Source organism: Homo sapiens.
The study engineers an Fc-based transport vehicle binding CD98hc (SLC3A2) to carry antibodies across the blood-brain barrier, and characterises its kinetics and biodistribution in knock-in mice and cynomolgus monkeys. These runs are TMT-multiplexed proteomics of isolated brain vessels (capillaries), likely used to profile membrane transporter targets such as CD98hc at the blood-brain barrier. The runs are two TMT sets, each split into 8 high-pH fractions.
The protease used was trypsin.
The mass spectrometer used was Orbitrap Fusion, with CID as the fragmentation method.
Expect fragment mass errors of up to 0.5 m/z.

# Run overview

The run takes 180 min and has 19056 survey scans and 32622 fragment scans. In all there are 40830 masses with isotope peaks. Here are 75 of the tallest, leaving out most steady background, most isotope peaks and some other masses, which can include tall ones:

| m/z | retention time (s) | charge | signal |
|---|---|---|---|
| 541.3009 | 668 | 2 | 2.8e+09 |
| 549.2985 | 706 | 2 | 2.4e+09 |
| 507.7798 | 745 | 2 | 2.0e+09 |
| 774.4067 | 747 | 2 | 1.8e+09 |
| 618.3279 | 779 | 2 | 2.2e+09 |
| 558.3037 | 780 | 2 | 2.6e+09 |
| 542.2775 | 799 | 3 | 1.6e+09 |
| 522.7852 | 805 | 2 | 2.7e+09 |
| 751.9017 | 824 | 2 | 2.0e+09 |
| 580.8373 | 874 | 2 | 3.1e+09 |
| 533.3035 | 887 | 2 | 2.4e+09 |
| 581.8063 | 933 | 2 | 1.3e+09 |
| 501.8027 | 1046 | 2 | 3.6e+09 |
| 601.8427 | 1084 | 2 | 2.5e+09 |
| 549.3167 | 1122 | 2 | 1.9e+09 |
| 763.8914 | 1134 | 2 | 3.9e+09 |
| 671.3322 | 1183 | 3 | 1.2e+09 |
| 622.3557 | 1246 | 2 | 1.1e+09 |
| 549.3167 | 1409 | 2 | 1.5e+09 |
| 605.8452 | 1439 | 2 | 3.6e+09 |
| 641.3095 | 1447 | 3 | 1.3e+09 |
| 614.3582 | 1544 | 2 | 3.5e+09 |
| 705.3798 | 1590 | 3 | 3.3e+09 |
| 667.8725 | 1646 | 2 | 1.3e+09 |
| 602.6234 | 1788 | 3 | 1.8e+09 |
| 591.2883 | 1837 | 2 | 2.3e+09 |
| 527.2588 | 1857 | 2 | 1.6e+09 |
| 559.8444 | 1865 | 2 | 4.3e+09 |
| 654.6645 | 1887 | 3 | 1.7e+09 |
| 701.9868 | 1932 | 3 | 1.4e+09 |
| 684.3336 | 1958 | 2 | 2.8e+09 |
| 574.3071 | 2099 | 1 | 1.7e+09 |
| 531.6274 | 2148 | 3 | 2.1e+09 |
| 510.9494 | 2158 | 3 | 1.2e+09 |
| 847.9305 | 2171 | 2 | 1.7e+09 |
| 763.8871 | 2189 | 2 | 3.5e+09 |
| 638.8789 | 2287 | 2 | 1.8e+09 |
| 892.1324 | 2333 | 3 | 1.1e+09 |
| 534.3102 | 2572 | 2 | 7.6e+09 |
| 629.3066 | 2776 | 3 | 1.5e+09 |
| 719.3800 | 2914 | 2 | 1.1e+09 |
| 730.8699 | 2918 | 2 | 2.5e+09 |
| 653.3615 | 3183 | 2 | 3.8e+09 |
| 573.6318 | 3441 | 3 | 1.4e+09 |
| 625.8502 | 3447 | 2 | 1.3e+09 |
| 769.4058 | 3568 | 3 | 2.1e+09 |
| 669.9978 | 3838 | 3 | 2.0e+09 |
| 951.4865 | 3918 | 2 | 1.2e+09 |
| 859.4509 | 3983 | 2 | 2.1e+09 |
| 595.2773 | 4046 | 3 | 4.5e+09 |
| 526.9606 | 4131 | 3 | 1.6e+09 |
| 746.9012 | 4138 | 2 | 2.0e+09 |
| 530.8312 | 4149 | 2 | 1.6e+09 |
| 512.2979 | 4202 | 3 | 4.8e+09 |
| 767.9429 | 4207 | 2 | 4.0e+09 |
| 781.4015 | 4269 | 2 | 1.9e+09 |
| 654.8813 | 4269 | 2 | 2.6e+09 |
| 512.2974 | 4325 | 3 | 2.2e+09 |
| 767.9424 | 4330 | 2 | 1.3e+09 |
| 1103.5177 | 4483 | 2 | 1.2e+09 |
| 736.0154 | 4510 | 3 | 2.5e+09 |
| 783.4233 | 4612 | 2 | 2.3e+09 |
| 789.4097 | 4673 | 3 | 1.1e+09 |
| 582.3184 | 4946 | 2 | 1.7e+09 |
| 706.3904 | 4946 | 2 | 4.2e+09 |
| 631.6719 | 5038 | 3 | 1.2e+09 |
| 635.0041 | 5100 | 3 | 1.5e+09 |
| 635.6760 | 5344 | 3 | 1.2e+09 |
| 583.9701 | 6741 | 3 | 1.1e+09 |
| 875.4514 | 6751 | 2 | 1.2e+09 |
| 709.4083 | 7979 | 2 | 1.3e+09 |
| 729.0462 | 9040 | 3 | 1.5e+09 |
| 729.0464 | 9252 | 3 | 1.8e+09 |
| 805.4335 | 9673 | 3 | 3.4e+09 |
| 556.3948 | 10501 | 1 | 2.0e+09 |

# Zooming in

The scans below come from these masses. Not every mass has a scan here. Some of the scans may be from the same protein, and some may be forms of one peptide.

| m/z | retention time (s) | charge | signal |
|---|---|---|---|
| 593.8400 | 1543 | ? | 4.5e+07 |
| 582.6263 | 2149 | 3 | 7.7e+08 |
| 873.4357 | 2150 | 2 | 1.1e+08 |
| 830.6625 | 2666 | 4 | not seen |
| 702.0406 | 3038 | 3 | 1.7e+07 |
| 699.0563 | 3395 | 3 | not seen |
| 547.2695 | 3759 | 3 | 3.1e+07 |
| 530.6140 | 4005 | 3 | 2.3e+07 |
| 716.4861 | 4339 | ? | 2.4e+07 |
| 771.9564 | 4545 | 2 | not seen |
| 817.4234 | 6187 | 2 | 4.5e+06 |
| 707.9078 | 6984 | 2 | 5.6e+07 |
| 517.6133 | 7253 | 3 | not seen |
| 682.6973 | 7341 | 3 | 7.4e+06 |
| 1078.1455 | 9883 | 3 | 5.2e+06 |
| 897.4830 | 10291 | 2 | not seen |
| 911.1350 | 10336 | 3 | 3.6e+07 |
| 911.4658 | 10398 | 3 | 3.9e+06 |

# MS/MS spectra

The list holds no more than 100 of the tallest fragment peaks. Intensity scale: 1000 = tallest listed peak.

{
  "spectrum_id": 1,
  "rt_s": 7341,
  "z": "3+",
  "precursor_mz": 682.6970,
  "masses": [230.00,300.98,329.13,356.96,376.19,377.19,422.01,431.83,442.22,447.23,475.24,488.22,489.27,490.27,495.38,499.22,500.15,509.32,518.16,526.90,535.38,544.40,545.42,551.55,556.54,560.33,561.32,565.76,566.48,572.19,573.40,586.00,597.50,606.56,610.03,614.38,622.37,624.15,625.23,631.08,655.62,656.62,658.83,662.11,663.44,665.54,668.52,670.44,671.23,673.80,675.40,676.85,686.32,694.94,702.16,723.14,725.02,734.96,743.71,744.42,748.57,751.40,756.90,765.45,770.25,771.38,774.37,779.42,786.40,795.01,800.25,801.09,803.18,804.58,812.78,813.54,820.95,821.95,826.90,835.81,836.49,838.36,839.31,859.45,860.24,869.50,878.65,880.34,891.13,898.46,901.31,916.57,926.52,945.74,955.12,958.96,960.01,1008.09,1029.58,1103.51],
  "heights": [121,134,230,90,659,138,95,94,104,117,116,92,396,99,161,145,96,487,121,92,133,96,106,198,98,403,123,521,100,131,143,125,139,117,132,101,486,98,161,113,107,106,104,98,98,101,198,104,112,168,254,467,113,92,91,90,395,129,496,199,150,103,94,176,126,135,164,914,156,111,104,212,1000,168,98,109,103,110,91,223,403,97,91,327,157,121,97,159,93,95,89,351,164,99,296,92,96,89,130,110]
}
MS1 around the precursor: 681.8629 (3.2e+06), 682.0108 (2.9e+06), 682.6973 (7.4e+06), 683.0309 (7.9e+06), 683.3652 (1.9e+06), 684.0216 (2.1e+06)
Rank 1: HGNLEEAEHLLQDAIK[+229.1629] [99%]
Source protein: Pre-mRNA-processing factor 39 (PRPF39, Q86UA1)
Assignments:
y1+ 376.19
y2+ 489.27
y3+ 560.33
y4+ 675.40
y6+ 916.57
y7+ 1029.58
y11++ 748.57
y13++ 869.50
y14++ 926.52
y15++ 955.12
b8+ 880.34
b9++ 509.32
b10++ 565.76
b11++ 622.37
b12++ 686.32
b13++ 743.71
b14++ 779.42
b15++ 835.81
y5-NH3+ 786.40
y6-H2O+ 898.46
p-H2O+++ 676.85
y1+ isotope 377.19
y2+ isotope 490.27
y3+ isotope 561.32

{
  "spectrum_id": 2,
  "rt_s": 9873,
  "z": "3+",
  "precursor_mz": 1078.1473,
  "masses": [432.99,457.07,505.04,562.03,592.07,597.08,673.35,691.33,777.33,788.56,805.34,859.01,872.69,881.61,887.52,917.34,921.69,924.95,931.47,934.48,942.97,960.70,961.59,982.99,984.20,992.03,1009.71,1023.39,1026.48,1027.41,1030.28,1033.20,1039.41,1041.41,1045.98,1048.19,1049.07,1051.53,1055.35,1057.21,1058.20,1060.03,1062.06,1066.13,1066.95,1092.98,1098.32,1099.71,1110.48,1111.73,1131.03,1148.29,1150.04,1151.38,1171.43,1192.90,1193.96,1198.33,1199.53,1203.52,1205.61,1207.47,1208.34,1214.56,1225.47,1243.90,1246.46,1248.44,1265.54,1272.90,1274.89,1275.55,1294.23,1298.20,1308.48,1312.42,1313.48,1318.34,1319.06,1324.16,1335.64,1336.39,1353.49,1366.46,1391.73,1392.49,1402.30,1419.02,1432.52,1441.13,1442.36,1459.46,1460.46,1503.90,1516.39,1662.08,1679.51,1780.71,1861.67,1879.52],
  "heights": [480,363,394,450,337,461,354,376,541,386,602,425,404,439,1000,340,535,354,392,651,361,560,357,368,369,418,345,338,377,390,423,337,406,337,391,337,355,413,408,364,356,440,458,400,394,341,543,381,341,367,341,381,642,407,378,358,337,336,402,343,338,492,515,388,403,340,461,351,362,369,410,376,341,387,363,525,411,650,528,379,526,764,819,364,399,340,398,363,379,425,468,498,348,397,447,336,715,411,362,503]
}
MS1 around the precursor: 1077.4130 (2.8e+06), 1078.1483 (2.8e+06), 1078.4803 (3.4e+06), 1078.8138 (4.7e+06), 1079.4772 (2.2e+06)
Rank 1: NSM[+15.9949]TFSGPVEDMFGYTVQQYENEEGK[+229.1629] [90%]; NSMTFSGP[+15.9949]VEDMFGYTVQQYENEEGK[+229.1629] [5%]
Same sequence; the site is what is uncertain.
Source protein: Integrin alpha-1 (ITGA1, P56199)
Assignments under the best match:
y4+ 691.33
y5+ 805.34
y8+ 1225.47
y9+ 1353.49
y13++ 887.52
y15++ 1026.48
y17++ 1148.29
y19++ 1246.46
y20++ 1274.89
b5+ 597.08
b12+ 1312.42
b13+ 1459.46
b15+ 1679.51
b20++ 1150.04
b21++ 1214.56
b14+ or y24++ 1516.39
b12+ isotope 1313.48
b13+ isotope 1460.46

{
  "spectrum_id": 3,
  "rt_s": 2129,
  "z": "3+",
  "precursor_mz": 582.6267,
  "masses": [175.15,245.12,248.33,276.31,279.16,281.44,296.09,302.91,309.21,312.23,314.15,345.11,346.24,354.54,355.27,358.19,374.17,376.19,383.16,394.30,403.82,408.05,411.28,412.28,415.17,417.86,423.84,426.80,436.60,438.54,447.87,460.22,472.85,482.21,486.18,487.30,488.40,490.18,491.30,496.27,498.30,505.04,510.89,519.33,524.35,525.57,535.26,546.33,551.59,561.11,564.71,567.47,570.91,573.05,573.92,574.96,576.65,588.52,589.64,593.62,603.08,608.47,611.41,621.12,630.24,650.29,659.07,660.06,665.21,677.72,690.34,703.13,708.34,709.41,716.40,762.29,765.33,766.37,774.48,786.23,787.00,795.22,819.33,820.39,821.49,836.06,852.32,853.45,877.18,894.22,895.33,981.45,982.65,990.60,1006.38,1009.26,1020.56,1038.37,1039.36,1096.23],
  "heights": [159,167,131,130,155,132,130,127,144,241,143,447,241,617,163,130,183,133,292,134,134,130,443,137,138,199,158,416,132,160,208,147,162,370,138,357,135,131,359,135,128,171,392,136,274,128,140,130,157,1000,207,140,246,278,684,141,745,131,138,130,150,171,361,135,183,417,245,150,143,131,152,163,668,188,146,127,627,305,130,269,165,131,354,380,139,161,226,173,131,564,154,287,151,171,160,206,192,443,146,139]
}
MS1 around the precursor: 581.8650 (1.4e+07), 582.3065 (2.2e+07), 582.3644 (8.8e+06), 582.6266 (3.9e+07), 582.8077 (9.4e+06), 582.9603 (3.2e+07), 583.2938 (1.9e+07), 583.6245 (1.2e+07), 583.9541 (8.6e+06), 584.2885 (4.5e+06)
Rank 1: [+229.1629]-QEYDESGPSIVHR [99%]
Source protein: Actin, cytoplasmic 2 (ACTG1, P63261) (or a close relative)
Assignments:
y1+ 175.15
y2+ 312.23
y3+ 411.28
y4+ 524.35
y5+ 611.41
y6+ 708.34
y6++ 354.54
y8+ 852.32
y8++ 426.80
y11++ 630.24
b1+ 358.19
b2+ 487.30
b3+ 650.29
b5+ 894.22
b7+ 1038.37
b7-H2O++ 510.89
y7++ or b4++ 383.16
b6-H2O++ or y9-H2O++ 482.21
y9++ or b6++ 491.30
b4+ or y7+ 765.33
y9+ or b6+ 981.45
p-H2O+++ 576.65
y3+ isotope 412.28
b2+ isotope 488.40
y6+ isotope 709.41
b5+ isotope 895.33
b7+ isotope 1039.36

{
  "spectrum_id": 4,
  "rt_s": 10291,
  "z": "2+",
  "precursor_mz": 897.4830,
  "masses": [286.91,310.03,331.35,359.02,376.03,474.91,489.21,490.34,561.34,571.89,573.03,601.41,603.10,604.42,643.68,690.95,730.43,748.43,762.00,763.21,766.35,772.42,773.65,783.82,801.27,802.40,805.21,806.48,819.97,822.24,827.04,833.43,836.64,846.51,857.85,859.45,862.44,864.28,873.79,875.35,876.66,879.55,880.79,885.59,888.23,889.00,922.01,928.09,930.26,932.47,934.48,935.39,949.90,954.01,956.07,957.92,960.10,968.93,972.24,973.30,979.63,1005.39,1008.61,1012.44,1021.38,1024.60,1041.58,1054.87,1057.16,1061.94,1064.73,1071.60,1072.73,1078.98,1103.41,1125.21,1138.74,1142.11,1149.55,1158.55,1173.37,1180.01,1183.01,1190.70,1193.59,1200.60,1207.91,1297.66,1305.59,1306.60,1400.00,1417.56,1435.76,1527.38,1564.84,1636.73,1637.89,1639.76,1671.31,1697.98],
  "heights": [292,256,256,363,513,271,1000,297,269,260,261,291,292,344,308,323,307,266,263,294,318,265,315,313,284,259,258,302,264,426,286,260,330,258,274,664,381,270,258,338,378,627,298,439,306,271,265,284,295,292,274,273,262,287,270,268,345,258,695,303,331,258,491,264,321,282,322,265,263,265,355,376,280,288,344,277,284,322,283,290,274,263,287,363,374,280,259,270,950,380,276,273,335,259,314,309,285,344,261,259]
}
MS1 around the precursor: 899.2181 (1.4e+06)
Rank 1: [+229.1629]-EELEELMSDIK[+229.1629] [99%]
Source protein: Syntaxin-1A (STX1A, Q16623)
Assignments:
y1+ 376.03
y2+ 489.21
y3+ 604.42
y5+ 822.24
y7+ 1064.73
y8+ 1193.59
y9+ 1306.60
y10+ 1435.76
b1+ 359.02
b3+ 601.41
b4+ 730.43
b5+ 859.45
b6+ 972.24
b7+ 1103.41
b8+ 1190.70
b9+ 1305.59
a1+ 331.35
p-H2O++ 888.23
y2+ isotope 490.34
b6+ isotope 973.30

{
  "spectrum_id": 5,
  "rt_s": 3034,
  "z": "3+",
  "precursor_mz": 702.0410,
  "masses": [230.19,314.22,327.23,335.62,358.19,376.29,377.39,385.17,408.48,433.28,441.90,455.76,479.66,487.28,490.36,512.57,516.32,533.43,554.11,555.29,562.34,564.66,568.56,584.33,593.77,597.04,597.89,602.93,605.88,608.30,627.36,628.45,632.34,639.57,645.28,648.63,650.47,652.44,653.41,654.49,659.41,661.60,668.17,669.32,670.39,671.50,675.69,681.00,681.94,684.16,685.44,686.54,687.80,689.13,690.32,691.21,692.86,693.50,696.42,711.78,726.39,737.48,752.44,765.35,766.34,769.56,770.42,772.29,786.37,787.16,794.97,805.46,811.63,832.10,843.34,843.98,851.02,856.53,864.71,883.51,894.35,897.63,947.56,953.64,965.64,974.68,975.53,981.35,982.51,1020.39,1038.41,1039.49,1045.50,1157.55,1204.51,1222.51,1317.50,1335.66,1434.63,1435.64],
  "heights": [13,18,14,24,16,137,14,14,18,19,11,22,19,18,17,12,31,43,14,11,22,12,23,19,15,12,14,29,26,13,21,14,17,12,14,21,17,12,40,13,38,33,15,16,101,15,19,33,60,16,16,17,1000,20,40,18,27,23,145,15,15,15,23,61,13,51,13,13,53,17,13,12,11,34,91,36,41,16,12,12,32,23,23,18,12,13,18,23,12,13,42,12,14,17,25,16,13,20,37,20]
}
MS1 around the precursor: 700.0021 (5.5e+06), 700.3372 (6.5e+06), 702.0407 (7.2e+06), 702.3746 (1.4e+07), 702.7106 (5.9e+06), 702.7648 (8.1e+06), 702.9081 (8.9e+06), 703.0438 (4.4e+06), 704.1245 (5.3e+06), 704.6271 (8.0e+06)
Compared with scan 3, this peptide measures about 358.24 Da heavier. Recurring here: scan 3's b5+ and b7+. Shifted by that mass, divided by the ion's charge: that scan's y1+ to 533.43 (y2+ here), y2+ to 670.39 (y3+ here), y3+ to 769.56 (y4+ here), y8++ to 605.88 (y9++ here).
Rank 1: [+229.1629]-QEYDESGPSIVHR[+0.9840]K[+229.1629] [90%]
Source protein: Actin, cytoplasmic 2 (ACTG1, P63261) (or a close relative)
Assignments:
y1+ 376.29
y2+ 533.43
y3+ 670.39
y3++ 335.62
y4+ 769.56
y8++ 562.34
y9++ 605.88
b4+ 765.35
b5+ 894.35
b6+ 981.35
b7+ 1038.41
b10+ 1335.66
b11+ 1434.63
b12++ 786.37
y2-NH3+ 516.32
y3-NH3+ 653.41
y4-NH3+ 752.44
b9-H2O+ 1204.51
b9-H2O++ 602.93
b10-H2O++ 659.41
p-H2O+++ 696.42
y1+ isotope 377.39
y3-NH3+ isotope 654.49
y3+ isotope 671.50
b4+ isotope 766.34
y4+ isotope 770.42
b6+ isotope 982.51
b7+ isotope 1039.49
b11+ isotope 1435.64

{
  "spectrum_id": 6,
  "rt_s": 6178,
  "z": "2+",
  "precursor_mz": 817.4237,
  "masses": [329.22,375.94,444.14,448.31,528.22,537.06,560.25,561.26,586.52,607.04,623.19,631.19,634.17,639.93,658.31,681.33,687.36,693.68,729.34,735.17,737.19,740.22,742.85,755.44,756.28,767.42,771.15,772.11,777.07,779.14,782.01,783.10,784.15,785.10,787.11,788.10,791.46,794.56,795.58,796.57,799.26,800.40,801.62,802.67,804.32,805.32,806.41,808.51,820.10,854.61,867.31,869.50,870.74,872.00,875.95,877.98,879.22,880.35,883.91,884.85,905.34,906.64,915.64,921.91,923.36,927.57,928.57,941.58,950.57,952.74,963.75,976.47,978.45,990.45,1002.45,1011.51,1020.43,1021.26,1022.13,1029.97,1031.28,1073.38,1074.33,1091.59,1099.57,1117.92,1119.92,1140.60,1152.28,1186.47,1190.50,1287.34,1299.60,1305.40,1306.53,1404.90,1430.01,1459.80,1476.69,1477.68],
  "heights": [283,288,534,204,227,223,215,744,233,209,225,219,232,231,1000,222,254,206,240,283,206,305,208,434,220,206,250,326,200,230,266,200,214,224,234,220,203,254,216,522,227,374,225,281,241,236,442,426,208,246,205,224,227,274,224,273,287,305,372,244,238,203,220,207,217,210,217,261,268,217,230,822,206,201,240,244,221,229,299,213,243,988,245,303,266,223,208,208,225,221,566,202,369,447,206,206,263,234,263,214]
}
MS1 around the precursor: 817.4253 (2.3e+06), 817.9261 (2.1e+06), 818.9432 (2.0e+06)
Rank 1: [+229.1629]-VDVDATQDLIC[+57.0215]R [99%]
Source protein: Transforming growth factor beta activator LRRC32 (LRRC32, Q14392)
Assignments:
y3+ 448.31
y4+ 561.26
y6+ 804.32
y7+ 905.34
y8+ 976.47
y9+ 1091.59
y10+ 1190.50
y11+ 1305.40
b1+ 329.22
b2+ 444.14
b4+ 658.31
b5+ 729.34
b8+ 1073.38
b9+ 1186.47
b10+ 1299.60
b11+ 1459.80
p-H2O++ 808.51
b8+ isotope 1074.33
y11+ isotope 1306.53

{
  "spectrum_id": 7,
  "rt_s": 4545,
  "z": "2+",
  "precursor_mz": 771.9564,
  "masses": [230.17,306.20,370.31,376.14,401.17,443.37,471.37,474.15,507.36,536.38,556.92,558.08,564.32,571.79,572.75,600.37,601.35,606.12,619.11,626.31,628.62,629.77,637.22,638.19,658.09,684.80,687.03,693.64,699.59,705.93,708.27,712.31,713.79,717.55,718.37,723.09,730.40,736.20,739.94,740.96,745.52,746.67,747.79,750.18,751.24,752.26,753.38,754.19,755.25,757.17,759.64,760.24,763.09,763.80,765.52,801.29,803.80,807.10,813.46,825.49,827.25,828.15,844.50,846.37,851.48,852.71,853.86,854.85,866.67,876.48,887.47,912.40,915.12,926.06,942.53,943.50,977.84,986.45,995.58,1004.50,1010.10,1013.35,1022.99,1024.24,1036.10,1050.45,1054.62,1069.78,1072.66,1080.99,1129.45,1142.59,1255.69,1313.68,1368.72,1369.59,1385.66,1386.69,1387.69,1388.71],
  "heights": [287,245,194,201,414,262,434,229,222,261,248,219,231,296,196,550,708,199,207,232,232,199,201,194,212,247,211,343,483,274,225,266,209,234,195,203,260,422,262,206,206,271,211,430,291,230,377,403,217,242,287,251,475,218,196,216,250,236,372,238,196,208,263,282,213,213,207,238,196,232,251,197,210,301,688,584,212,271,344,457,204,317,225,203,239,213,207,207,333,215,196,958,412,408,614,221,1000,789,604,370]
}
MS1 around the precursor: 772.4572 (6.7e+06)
Rank 1: K[+229.1629]LEVNEAELLR [95%]
Source protein: Caveolae-associated protein 1 (CAVIN1, Q6NZI2)
Assignments:
y3+ 401.17
y5+ 601.35
y6+ 730.40
y7+ 844.50
y8+ 943.50
y9+ 1072.66
b2+ 471.37
b3+ 600.37
b5+ 813.46
b6+ 942.53
b8+ 1142.59
b9+ 1255.69
b10+ 1368.72
b7-H2O+ 995.58
a2+ 443.37
p-H2O++ 763.09
b10+ isotope 1369.59

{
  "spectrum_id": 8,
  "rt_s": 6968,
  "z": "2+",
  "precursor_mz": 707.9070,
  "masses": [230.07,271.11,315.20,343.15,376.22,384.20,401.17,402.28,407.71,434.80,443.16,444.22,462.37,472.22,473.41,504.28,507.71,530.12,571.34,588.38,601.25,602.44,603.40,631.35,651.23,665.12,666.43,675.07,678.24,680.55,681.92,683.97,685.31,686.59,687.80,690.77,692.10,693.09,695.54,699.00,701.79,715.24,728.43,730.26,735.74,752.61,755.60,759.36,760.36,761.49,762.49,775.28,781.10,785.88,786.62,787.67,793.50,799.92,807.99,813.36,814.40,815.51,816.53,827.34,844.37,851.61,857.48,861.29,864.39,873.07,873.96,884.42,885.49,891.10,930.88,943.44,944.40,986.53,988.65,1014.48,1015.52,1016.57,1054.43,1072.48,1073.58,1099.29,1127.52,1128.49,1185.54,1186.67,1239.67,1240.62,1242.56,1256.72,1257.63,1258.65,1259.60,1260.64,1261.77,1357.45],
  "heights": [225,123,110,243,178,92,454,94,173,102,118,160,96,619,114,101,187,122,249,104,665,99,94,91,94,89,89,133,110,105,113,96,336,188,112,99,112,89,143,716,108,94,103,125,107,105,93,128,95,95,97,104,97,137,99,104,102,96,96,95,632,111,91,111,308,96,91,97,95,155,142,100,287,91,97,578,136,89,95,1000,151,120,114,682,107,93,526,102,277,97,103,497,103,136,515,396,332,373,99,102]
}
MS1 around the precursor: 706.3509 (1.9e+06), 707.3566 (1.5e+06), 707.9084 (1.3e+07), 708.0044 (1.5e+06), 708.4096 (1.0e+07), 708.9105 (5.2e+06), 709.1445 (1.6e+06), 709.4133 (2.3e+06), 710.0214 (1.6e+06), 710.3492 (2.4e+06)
Relative to scan 7, this peptide measures about 128.10 Da lighter. Recurring here: that scan's y3+, y5+, y6+, y7+, y8+ and y9+. Moved by the same mass: scan 7's b2+ to 343.15 (b1+ here), b3+ to 472.22 (b2+ here), b5+ to 685.31 (b4+ here), b6+ to 814.40 (b5+ here), b8+ to 1014.48 (b7+ here).
Rank 1: [+229.1629]-LEVNEAELLR [99%]
Source protein: Caveolae-associated protein 1 (CAVIN1, Q6NZI2)
Assignments:
y3+ 401.17
y4+ 530.12
y5+ 601.25
y6+ 730.26
y7+ 844.37
y8+ 943.44
y9+ 1072.48
b1+ 343.15
b2+ 472.22
b3+ 571.34
b4+ 685.31
b5+ 814.40
b6+ 885.49
b7+ 1014.48
b8+ 1127.52
b9+ 1240.62
y2-NH3+ 271.11
y3-NH3+ 384.20
y7-NH3+ 827.34
y9-H2O+ 1054.43
a1+ 315.20
a2+ 444.22
p-H2O++ 699.00
y3+ isotope 402.28
b2+ isotope 473.41
y5+ isotope 602.44
b5+ isotope 815.51
y8+ isotope 944.40
b7+ isotope 1015.52
y9+ isotope 1073.58
b8+ isotope 1128.49

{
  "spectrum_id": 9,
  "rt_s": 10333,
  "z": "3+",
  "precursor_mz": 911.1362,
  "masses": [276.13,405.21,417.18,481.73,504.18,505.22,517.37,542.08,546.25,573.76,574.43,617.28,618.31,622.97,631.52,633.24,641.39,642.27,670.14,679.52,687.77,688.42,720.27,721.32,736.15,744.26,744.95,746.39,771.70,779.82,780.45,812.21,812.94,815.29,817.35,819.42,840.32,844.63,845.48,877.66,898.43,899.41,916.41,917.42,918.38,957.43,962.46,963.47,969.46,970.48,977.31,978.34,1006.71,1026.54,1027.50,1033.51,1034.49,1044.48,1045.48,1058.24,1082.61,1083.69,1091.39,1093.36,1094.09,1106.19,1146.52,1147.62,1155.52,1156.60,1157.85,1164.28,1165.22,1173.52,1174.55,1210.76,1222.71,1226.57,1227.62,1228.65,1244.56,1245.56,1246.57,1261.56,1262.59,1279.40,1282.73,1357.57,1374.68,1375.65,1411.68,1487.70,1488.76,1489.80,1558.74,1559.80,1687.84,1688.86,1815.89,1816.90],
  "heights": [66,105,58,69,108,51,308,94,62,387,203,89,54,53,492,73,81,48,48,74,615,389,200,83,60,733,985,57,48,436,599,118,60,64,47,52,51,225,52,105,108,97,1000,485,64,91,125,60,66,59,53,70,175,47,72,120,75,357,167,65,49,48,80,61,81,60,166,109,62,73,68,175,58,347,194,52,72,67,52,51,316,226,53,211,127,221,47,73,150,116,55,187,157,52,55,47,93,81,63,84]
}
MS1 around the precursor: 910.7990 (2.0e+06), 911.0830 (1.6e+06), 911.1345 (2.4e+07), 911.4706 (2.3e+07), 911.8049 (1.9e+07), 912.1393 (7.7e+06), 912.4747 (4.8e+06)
Rank 1: [+229.1629]-EVNENFAIDLIAEQPVSEVETR [99%]
Source protein: NADH dehydrogenase [ubiquinone] iron-sulfur protein 6, mitochondrial (NDUFS6, O75380)
Assignments:
y2+ 276.13
y3+ 405.21
y4+ 504.18
y5+ 633.24
y6+ 720.27
y7+ 819.42
y8+ 916.41
y9+ 1044.48
y10+ 1173.52
y11+ 1244.56
y11++ 622.97
y12++ 679.52
b5+ 815.29
b6+ 962.46
b7+ 1033.51
b7++ 517.37
b8+ 1146.52
b8++ 573.76
b9+ 1261.56
b9++ 631.52
b10+ 1374.68
b10++ 687.77
b11+ 1487.70
b11++ 744.26
b12+ 1558.74
b12++ 779.82
b13+ 1687.84
b13++ 844.63
b14+ 1815.89
b15++ 957.43
b16++ 1006.71
b19++ 1164.28
b21++ 1279.40
y8-H2O+ 898.43
y9-H2O+ 1026.54
y9-NH3+ 1027.50
y11-H2O+ 1226.57
y6+ isotope 721.32
y8+ isotope 917.42
b6+ isotope 963.47
b7+ isotope 1034.49
y9+ isotope 1045.48
b8+ isotope 1147.62
y10+ isotope 1174.55
y11-H2O+ isotope 1227.62
y11+ isotope 1245.56
b9+ isotope 1262.59
b10+ isotope 1375.65
b11+ isotope 1488.76
b12+ isotope 1559.80
b13+ isotope 1688.86
b14+ isotope 1816.90

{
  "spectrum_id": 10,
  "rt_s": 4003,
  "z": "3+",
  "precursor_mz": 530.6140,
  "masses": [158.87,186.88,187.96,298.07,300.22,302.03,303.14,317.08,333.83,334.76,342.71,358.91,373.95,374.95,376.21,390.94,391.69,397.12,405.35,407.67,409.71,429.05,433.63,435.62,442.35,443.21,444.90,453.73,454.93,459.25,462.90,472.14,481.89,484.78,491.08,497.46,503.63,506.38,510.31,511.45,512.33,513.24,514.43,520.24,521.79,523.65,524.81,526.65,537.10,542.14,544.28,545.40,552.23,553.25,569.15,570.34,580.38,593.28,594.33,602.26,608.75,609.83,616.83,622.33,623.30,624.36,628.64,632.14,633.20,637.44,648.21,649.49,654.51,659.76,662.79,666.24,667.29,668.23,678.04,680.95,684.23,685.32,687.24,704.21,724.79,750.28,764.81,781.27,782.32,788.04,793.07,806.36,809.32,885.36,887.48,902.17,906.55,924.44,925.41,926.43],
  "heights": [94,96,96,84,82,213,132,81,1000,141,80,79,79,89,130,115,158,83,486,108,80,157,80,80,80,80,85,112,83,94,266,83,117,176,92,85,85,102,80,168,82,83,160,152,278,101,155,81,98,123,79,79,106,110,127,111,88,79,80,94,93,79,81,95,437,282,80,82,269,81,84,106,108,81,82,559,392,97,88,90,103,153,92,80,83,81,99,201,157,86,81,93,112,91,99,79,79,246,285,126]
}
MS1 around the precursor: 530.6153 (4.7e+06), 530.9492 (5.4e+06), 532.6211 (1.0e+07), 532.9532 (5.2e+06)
Rank 1: [+229.1629]-GPPAAWDPPPAER [99%]
Source protein: Ras-interacting protein 1 (RASIP1, Q5U651)
Assignments:
y4+ 472.14
y5+ 569.15
y6+ 666.24
y6++ 333.83
y7+ 781.27
b5+ 623.30
b6+ 809.32
b6++ 405.35
b7+ 924.44
b7++ 462.90
b4+ or y5-NH3+ 552.23
p-H2O+++ 524.81

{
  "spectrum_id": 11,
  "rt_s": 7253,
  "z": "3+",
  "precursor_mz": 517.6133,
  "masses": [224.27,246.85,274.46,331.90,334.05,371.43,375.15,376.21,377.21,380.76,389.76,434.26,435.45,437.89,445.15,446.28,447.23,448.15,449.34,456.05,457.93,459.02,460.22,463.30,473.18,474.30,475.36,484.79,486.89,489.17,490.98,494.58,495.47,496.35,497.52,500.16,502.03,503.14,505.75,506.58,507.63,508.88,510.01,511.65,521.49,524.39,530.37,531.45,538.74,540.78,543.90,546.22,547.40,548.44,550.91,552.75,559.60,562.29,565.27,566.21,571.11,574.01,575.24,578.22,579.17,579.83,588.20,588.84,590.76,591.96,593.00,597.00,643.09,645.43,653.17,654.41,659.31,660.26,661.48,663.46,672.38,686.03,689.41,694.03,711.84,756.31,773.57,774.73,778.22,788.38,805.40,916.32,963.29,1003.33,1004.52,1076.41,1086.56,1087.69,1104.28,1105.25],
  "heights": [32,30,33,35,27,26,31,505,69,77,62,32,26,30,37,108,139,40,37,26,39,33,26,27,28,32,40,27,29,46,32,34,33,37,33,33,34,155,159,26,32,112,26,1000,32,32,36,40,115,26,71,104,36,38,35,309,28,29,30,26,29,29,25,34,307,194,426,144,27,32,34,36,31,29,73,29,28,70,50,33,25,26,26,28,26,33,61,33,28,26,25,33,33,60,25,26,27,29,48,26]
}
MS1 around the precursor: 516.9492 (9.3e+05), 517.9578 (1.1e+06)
Rank 1: FGDLLNIDDTAK[+229.1629] [99%]
Source protein: Sorbin and SH3 domain-containing protein 1 (SORBS1, Q9BX66)
Assignments:
y1+ 376.21
y2+ 447.23
y6++ 446.28
y7++ 503.14
b5+ 546.22
b6+ 660.26
b9+ 1003.33
b10++ 552.75
b11++ 588.20
b11-H2O++ 579.17
p-H2O+++ 511.65
y1+ isotope 377.21
y2+ isotope 448.15
b5+ isotope 547.40
b9+ isotope 1004.52

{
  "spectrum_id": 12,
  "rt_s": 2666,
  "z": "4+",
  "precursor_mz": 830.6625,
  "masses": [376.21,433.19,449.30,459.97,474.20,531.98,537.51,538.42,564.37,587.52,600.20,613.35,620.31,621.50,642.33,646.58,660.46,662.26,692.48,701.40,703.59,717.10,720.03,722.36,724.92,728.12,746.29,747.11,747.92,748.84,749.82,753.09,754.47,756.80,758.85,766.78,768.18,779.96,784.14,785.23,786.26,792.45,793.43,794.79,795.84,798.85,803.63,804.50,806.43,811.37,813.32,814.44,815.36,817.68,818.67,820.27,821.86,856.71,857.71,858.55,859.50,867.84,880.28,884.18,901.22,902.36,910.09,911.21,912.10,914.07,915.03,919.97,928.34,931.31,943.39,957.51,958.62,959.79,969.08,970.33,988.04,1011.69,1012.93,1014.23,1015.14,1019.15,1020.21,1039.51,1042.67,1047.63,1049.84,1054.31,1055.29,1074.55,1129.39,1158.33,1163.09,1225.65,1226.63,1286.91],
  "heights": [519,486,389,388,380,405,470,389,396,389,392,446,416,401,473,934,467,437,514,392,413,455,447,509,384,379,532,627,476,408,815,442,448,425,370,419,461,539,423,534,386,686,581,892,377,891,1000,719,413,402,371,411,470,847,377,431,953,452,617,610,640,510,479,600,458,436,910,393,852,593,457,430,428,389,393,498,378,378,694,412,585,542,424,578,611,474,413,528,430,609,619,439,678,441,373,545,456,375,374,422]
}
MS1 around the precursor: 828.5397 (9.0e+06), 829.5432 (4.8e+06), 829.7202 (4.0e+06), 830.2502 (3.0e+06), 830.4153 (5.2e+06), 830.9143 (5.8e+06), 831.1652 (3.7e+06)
Rank 1: [+229.1629]-RGPNYTSGYGTNSELSNPSETESERK[+229.1629] selected as M+1 [80%]; something else [20%]
Source protein: RNA-binding protein FXR1 (FXR1, P51114), if the peptide is right
Assignments:
y1+ 376.21
y16++ 1019.15
y17++ 1047.63
y18++ 1129.39
b9+ 1225.65
b15++ 914.07
b16++ 957.51

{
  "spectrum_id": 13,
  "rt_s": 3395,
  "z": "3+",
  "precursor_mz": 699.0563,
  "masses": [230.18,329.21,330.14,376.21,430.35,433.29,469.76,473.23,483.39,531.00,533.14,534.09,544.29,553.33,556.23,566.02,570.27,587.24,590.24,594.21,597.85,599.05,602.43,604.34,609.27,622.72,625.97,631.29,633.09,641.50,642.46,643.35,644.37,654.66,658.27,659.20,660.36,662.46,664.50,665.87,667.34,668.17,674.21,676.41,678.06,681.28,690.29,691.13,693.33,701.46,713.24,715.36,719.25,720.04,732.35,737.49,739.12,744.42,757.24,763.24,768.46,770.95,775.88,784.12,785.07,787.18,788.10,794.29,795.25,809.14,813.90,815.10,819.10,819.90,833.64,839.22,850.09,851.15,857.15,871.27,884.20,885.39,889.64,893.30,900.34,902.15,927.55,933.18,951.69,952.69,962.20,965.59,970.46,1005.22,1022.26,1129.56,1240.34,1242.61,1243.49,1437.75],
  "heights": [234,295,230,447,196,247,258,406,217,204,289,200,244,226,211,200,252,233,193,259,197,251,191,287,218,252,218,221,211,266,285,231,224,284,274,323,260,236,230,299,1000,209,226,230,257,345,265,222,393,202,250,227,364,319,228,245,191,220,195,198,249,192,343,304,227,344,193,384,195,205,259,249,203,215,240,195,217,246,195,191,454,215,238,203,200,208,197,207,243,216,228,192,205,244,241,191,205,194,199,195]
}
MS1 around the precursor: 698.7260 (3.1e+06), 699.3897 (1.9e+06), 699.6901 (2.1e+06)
Rank 1: [+229.1629]-K[+229.1629]APPLVEN[+0.9840]EEAEPGR [85%]; something else [15%]
Source protein: PDZ domain-containing protein GIPC1 (GIPC1, O14908)
Assignments:
y3+ 329.21
y6+ 658.27
y7+ 787.18
y8+ 902.15
y11+ 1243.49
b1+ 587.24
b5+ 965.59
b5++ 483.39
b9+ 1437.75
b10++ 784.12
b12++ 884.20
b3-H2O+ 737.49
y13++ or b9++ 719.25
p-H2O+++ 693.33
y7+ isotope 788.10

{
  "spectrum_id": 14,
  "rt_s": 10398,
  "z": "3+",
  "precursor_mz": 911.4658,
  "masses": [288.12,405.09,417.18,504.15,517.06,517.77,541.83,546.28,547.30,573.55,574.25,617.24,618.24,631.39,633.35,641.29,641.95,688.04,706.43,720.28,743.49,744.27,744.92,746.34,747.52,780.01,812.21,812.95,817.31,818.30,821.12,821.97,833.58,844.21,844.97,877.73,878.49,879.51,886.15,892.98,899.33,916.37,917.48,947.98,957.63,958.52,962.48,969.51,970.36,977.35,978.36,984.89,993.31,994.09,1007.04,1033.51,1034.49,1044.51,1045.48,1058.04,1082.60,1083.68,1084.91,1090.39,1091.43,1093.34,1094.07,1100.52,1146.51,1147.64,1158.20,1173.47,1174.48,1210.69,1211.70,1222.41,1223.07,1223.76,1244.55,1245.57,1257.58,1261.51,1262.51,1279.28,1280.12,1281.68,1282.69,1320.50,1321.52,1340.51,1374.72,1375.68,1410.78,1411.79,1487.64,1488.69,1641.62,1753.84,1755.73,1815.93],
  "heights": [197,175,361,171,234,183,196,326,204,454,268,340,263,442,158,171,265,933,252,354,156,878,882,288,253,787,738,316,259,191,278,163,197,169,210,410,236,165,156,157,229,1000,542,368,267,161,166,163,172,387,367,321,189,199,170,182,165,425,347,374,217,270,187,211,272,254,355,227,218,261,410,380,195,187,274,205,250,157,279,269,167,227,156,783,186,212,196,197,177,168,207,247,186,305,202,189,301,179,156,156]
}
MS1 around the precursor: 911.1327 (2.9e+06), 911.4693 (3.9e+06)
Rank 1: [+229.1629]-EVN[+0.9840]ENFAIDLIAEQPVSEVETR [45%]; [+229.1629]-EVNENFAIDLIAEQ[+0.9840]PVSEVETR [15%]; [+229.1629]-EVNEN[+0.9840]FAIDLIAEQPVSEVETR [10%]; something else [30%]
Same sequence; the site is what is uncertain.
Source protein: NADH dehydrogenase [ubiquinone] iron-sulfur protein 6, mitochondrial (NDUFS6, O75380), if the peptide is right
Assignments under the best match:
y3+ 405.09
y4+ 504.15
y5+ 633.35
y6+ 720.28
y8+ 916.37
y9+ 1044.51
y10+ 1173.47
y11+ 1244.55
b8+ 1147.64
b10+ 1375.68
b11++ 744.92
b13++ 844.97
b15++ 957.63
b16++ or y18-H2O++ 1007.04
y8+ isotope 917.48
y9+ isotope 1045.48
y10+ isotope 1174.48

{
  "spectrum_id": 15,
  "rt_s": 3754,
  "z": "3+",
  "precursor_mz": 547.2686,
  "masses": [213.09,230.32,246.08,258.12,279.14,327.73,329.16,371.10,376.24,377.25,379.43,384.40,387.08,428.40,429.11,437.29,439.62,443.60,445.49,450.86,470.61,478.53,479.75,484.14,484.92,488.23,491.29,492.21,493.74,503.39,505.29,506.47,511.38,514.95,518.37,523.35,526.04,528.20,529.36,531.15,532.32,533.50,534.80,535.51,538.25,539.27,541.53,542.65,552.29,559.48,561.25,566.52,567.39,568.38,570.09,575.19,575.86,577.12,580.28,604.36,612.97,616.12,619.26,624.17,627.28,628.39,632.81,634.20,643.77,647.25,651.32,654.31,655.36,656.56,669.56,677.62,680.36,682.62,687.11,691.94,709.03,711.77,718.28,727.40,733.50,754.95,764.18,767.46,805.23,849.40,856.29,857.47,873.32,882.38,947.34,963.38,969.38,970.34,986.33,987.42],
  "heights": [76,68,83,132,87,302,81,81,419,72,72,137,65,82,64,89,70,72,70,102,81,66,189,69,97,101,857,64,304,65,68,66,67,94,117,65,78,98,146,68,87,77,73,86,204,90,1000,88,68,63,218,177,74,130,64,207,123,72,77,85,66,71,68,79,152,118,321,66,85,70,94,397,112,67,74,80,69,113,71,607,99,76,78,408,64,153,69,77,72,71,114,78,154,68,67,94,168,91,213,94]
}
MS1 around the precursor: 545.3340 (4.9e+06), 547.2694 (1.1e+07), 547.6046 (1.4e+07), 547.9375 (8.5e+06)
Rank 1: WAEYHADIYDK[+229.1629] [99%]
Source protein: 14 kDa phosphohistidine phosphatase (PHPT1, Q9NRX4)
Assignments:
y1+ 376.24
y2+ 491.29
y3+ 654.31
y3++ 327.73
y4+ 767.46
y4++ 384.40
y5+ 882.38
y8++ 627.28
y9++ 691.94
y10++ 727.40
b2+ 258.12
b3+ 387.08
b7+ 873.32
b7++ 437.29
b8+ 986.33
b8++ 493.74
b9++ 575.19
b10++ 632.81
p-H2O+++ 541.53
y1+ isotope 377.25
y2+ isotope 492.21
y3+ isotope 655.36
b8+ isotope 987.42

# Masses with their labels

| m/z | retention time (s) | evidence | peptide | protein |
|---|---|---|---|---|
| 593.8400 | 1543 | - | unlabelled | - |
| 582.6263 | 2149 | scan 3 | [+229.1629]-QEYDESGPSIVHR | ACTG1 (or a close relative) |
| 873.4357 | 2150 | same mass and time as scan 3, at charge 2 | [+229.1629]-QEYDESGPSIVHR | ACTG1 (or a close relative) |
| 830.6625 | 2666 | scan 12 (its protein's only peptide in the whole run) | [+229.1629]-RGPNYTSGYGTNSELSNPSETESERK[+229.1629] selected as M+1 (uncertain) | FXR1, if the peptide is right (rests on one peptide) |
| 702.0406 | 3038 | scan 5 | [+229.1629]-QEYDESGPSIVHR[+0.9840]K[+229.1629] | ACTG1 (or a close relative) |
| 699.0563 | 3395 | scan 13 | [+229.1629]-K[+229.1629]APPLVEN[+0.9840]EEAEPGR | GIPC1 |
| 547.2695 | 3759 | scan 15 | WAEYHADIYDK[+229.1629] | PHPT1 |
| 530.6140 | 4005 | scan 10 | [+229.1629]-GPPAAWDPPPAER | RASIP1 |
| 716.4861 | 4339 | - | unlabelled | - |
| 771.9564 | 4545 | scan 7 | K[+229.1629]LEVNEAELLR | CAVIN1 |
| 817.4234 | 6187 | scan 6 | [+229.1629]-VDVDATQDLIC[+57.0215]R | LRRC32 |
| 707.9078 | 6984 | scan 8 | [+229.1629]-LEVNEAELLR | CAVIN1 |
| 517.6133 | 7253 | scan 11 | FGDLLNIDDTAK[+229.1629] | SORBS1 |
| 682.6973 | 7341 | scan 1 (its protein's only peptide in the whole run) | HGNLEEAEHLLQDAIK[+229.1629] | PRPF39 (rests on one peptide) |
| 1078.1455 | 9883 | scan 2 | NSM[+15.9949]TFSGPVEDMFGYTVQQYENEEGK[+229.1629] (site uncertain) | ITGA1 |
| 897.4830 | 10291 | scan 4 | [+229.1629]-EELEELMSDIK[+229.1629] | STX1A |
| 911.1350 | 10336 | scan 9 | [+229.1629]-EVNENFAIDLIAEQPVSEVETR | NDUFS6 |
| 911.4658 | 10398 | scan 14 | [+229.1629]-EVN[+0.9840]ENFAIDLIAEQPVSEVETR (only a guess) | NDUFS6, if the peptide is right |

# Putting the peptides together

- Scans 3 and 5: 2 peptides of Actin, cytoplasmic 2 (ACTG1, P63261). These scans cover residues 360-373 of its 375 residues. Each could also come from a close relative.
- Scans 7 and 8: 2 peptides of Caveolae-associated protein 1 (CAVIN1, Q6NZI2). These scans cover residues 137-147 of its 390 residues.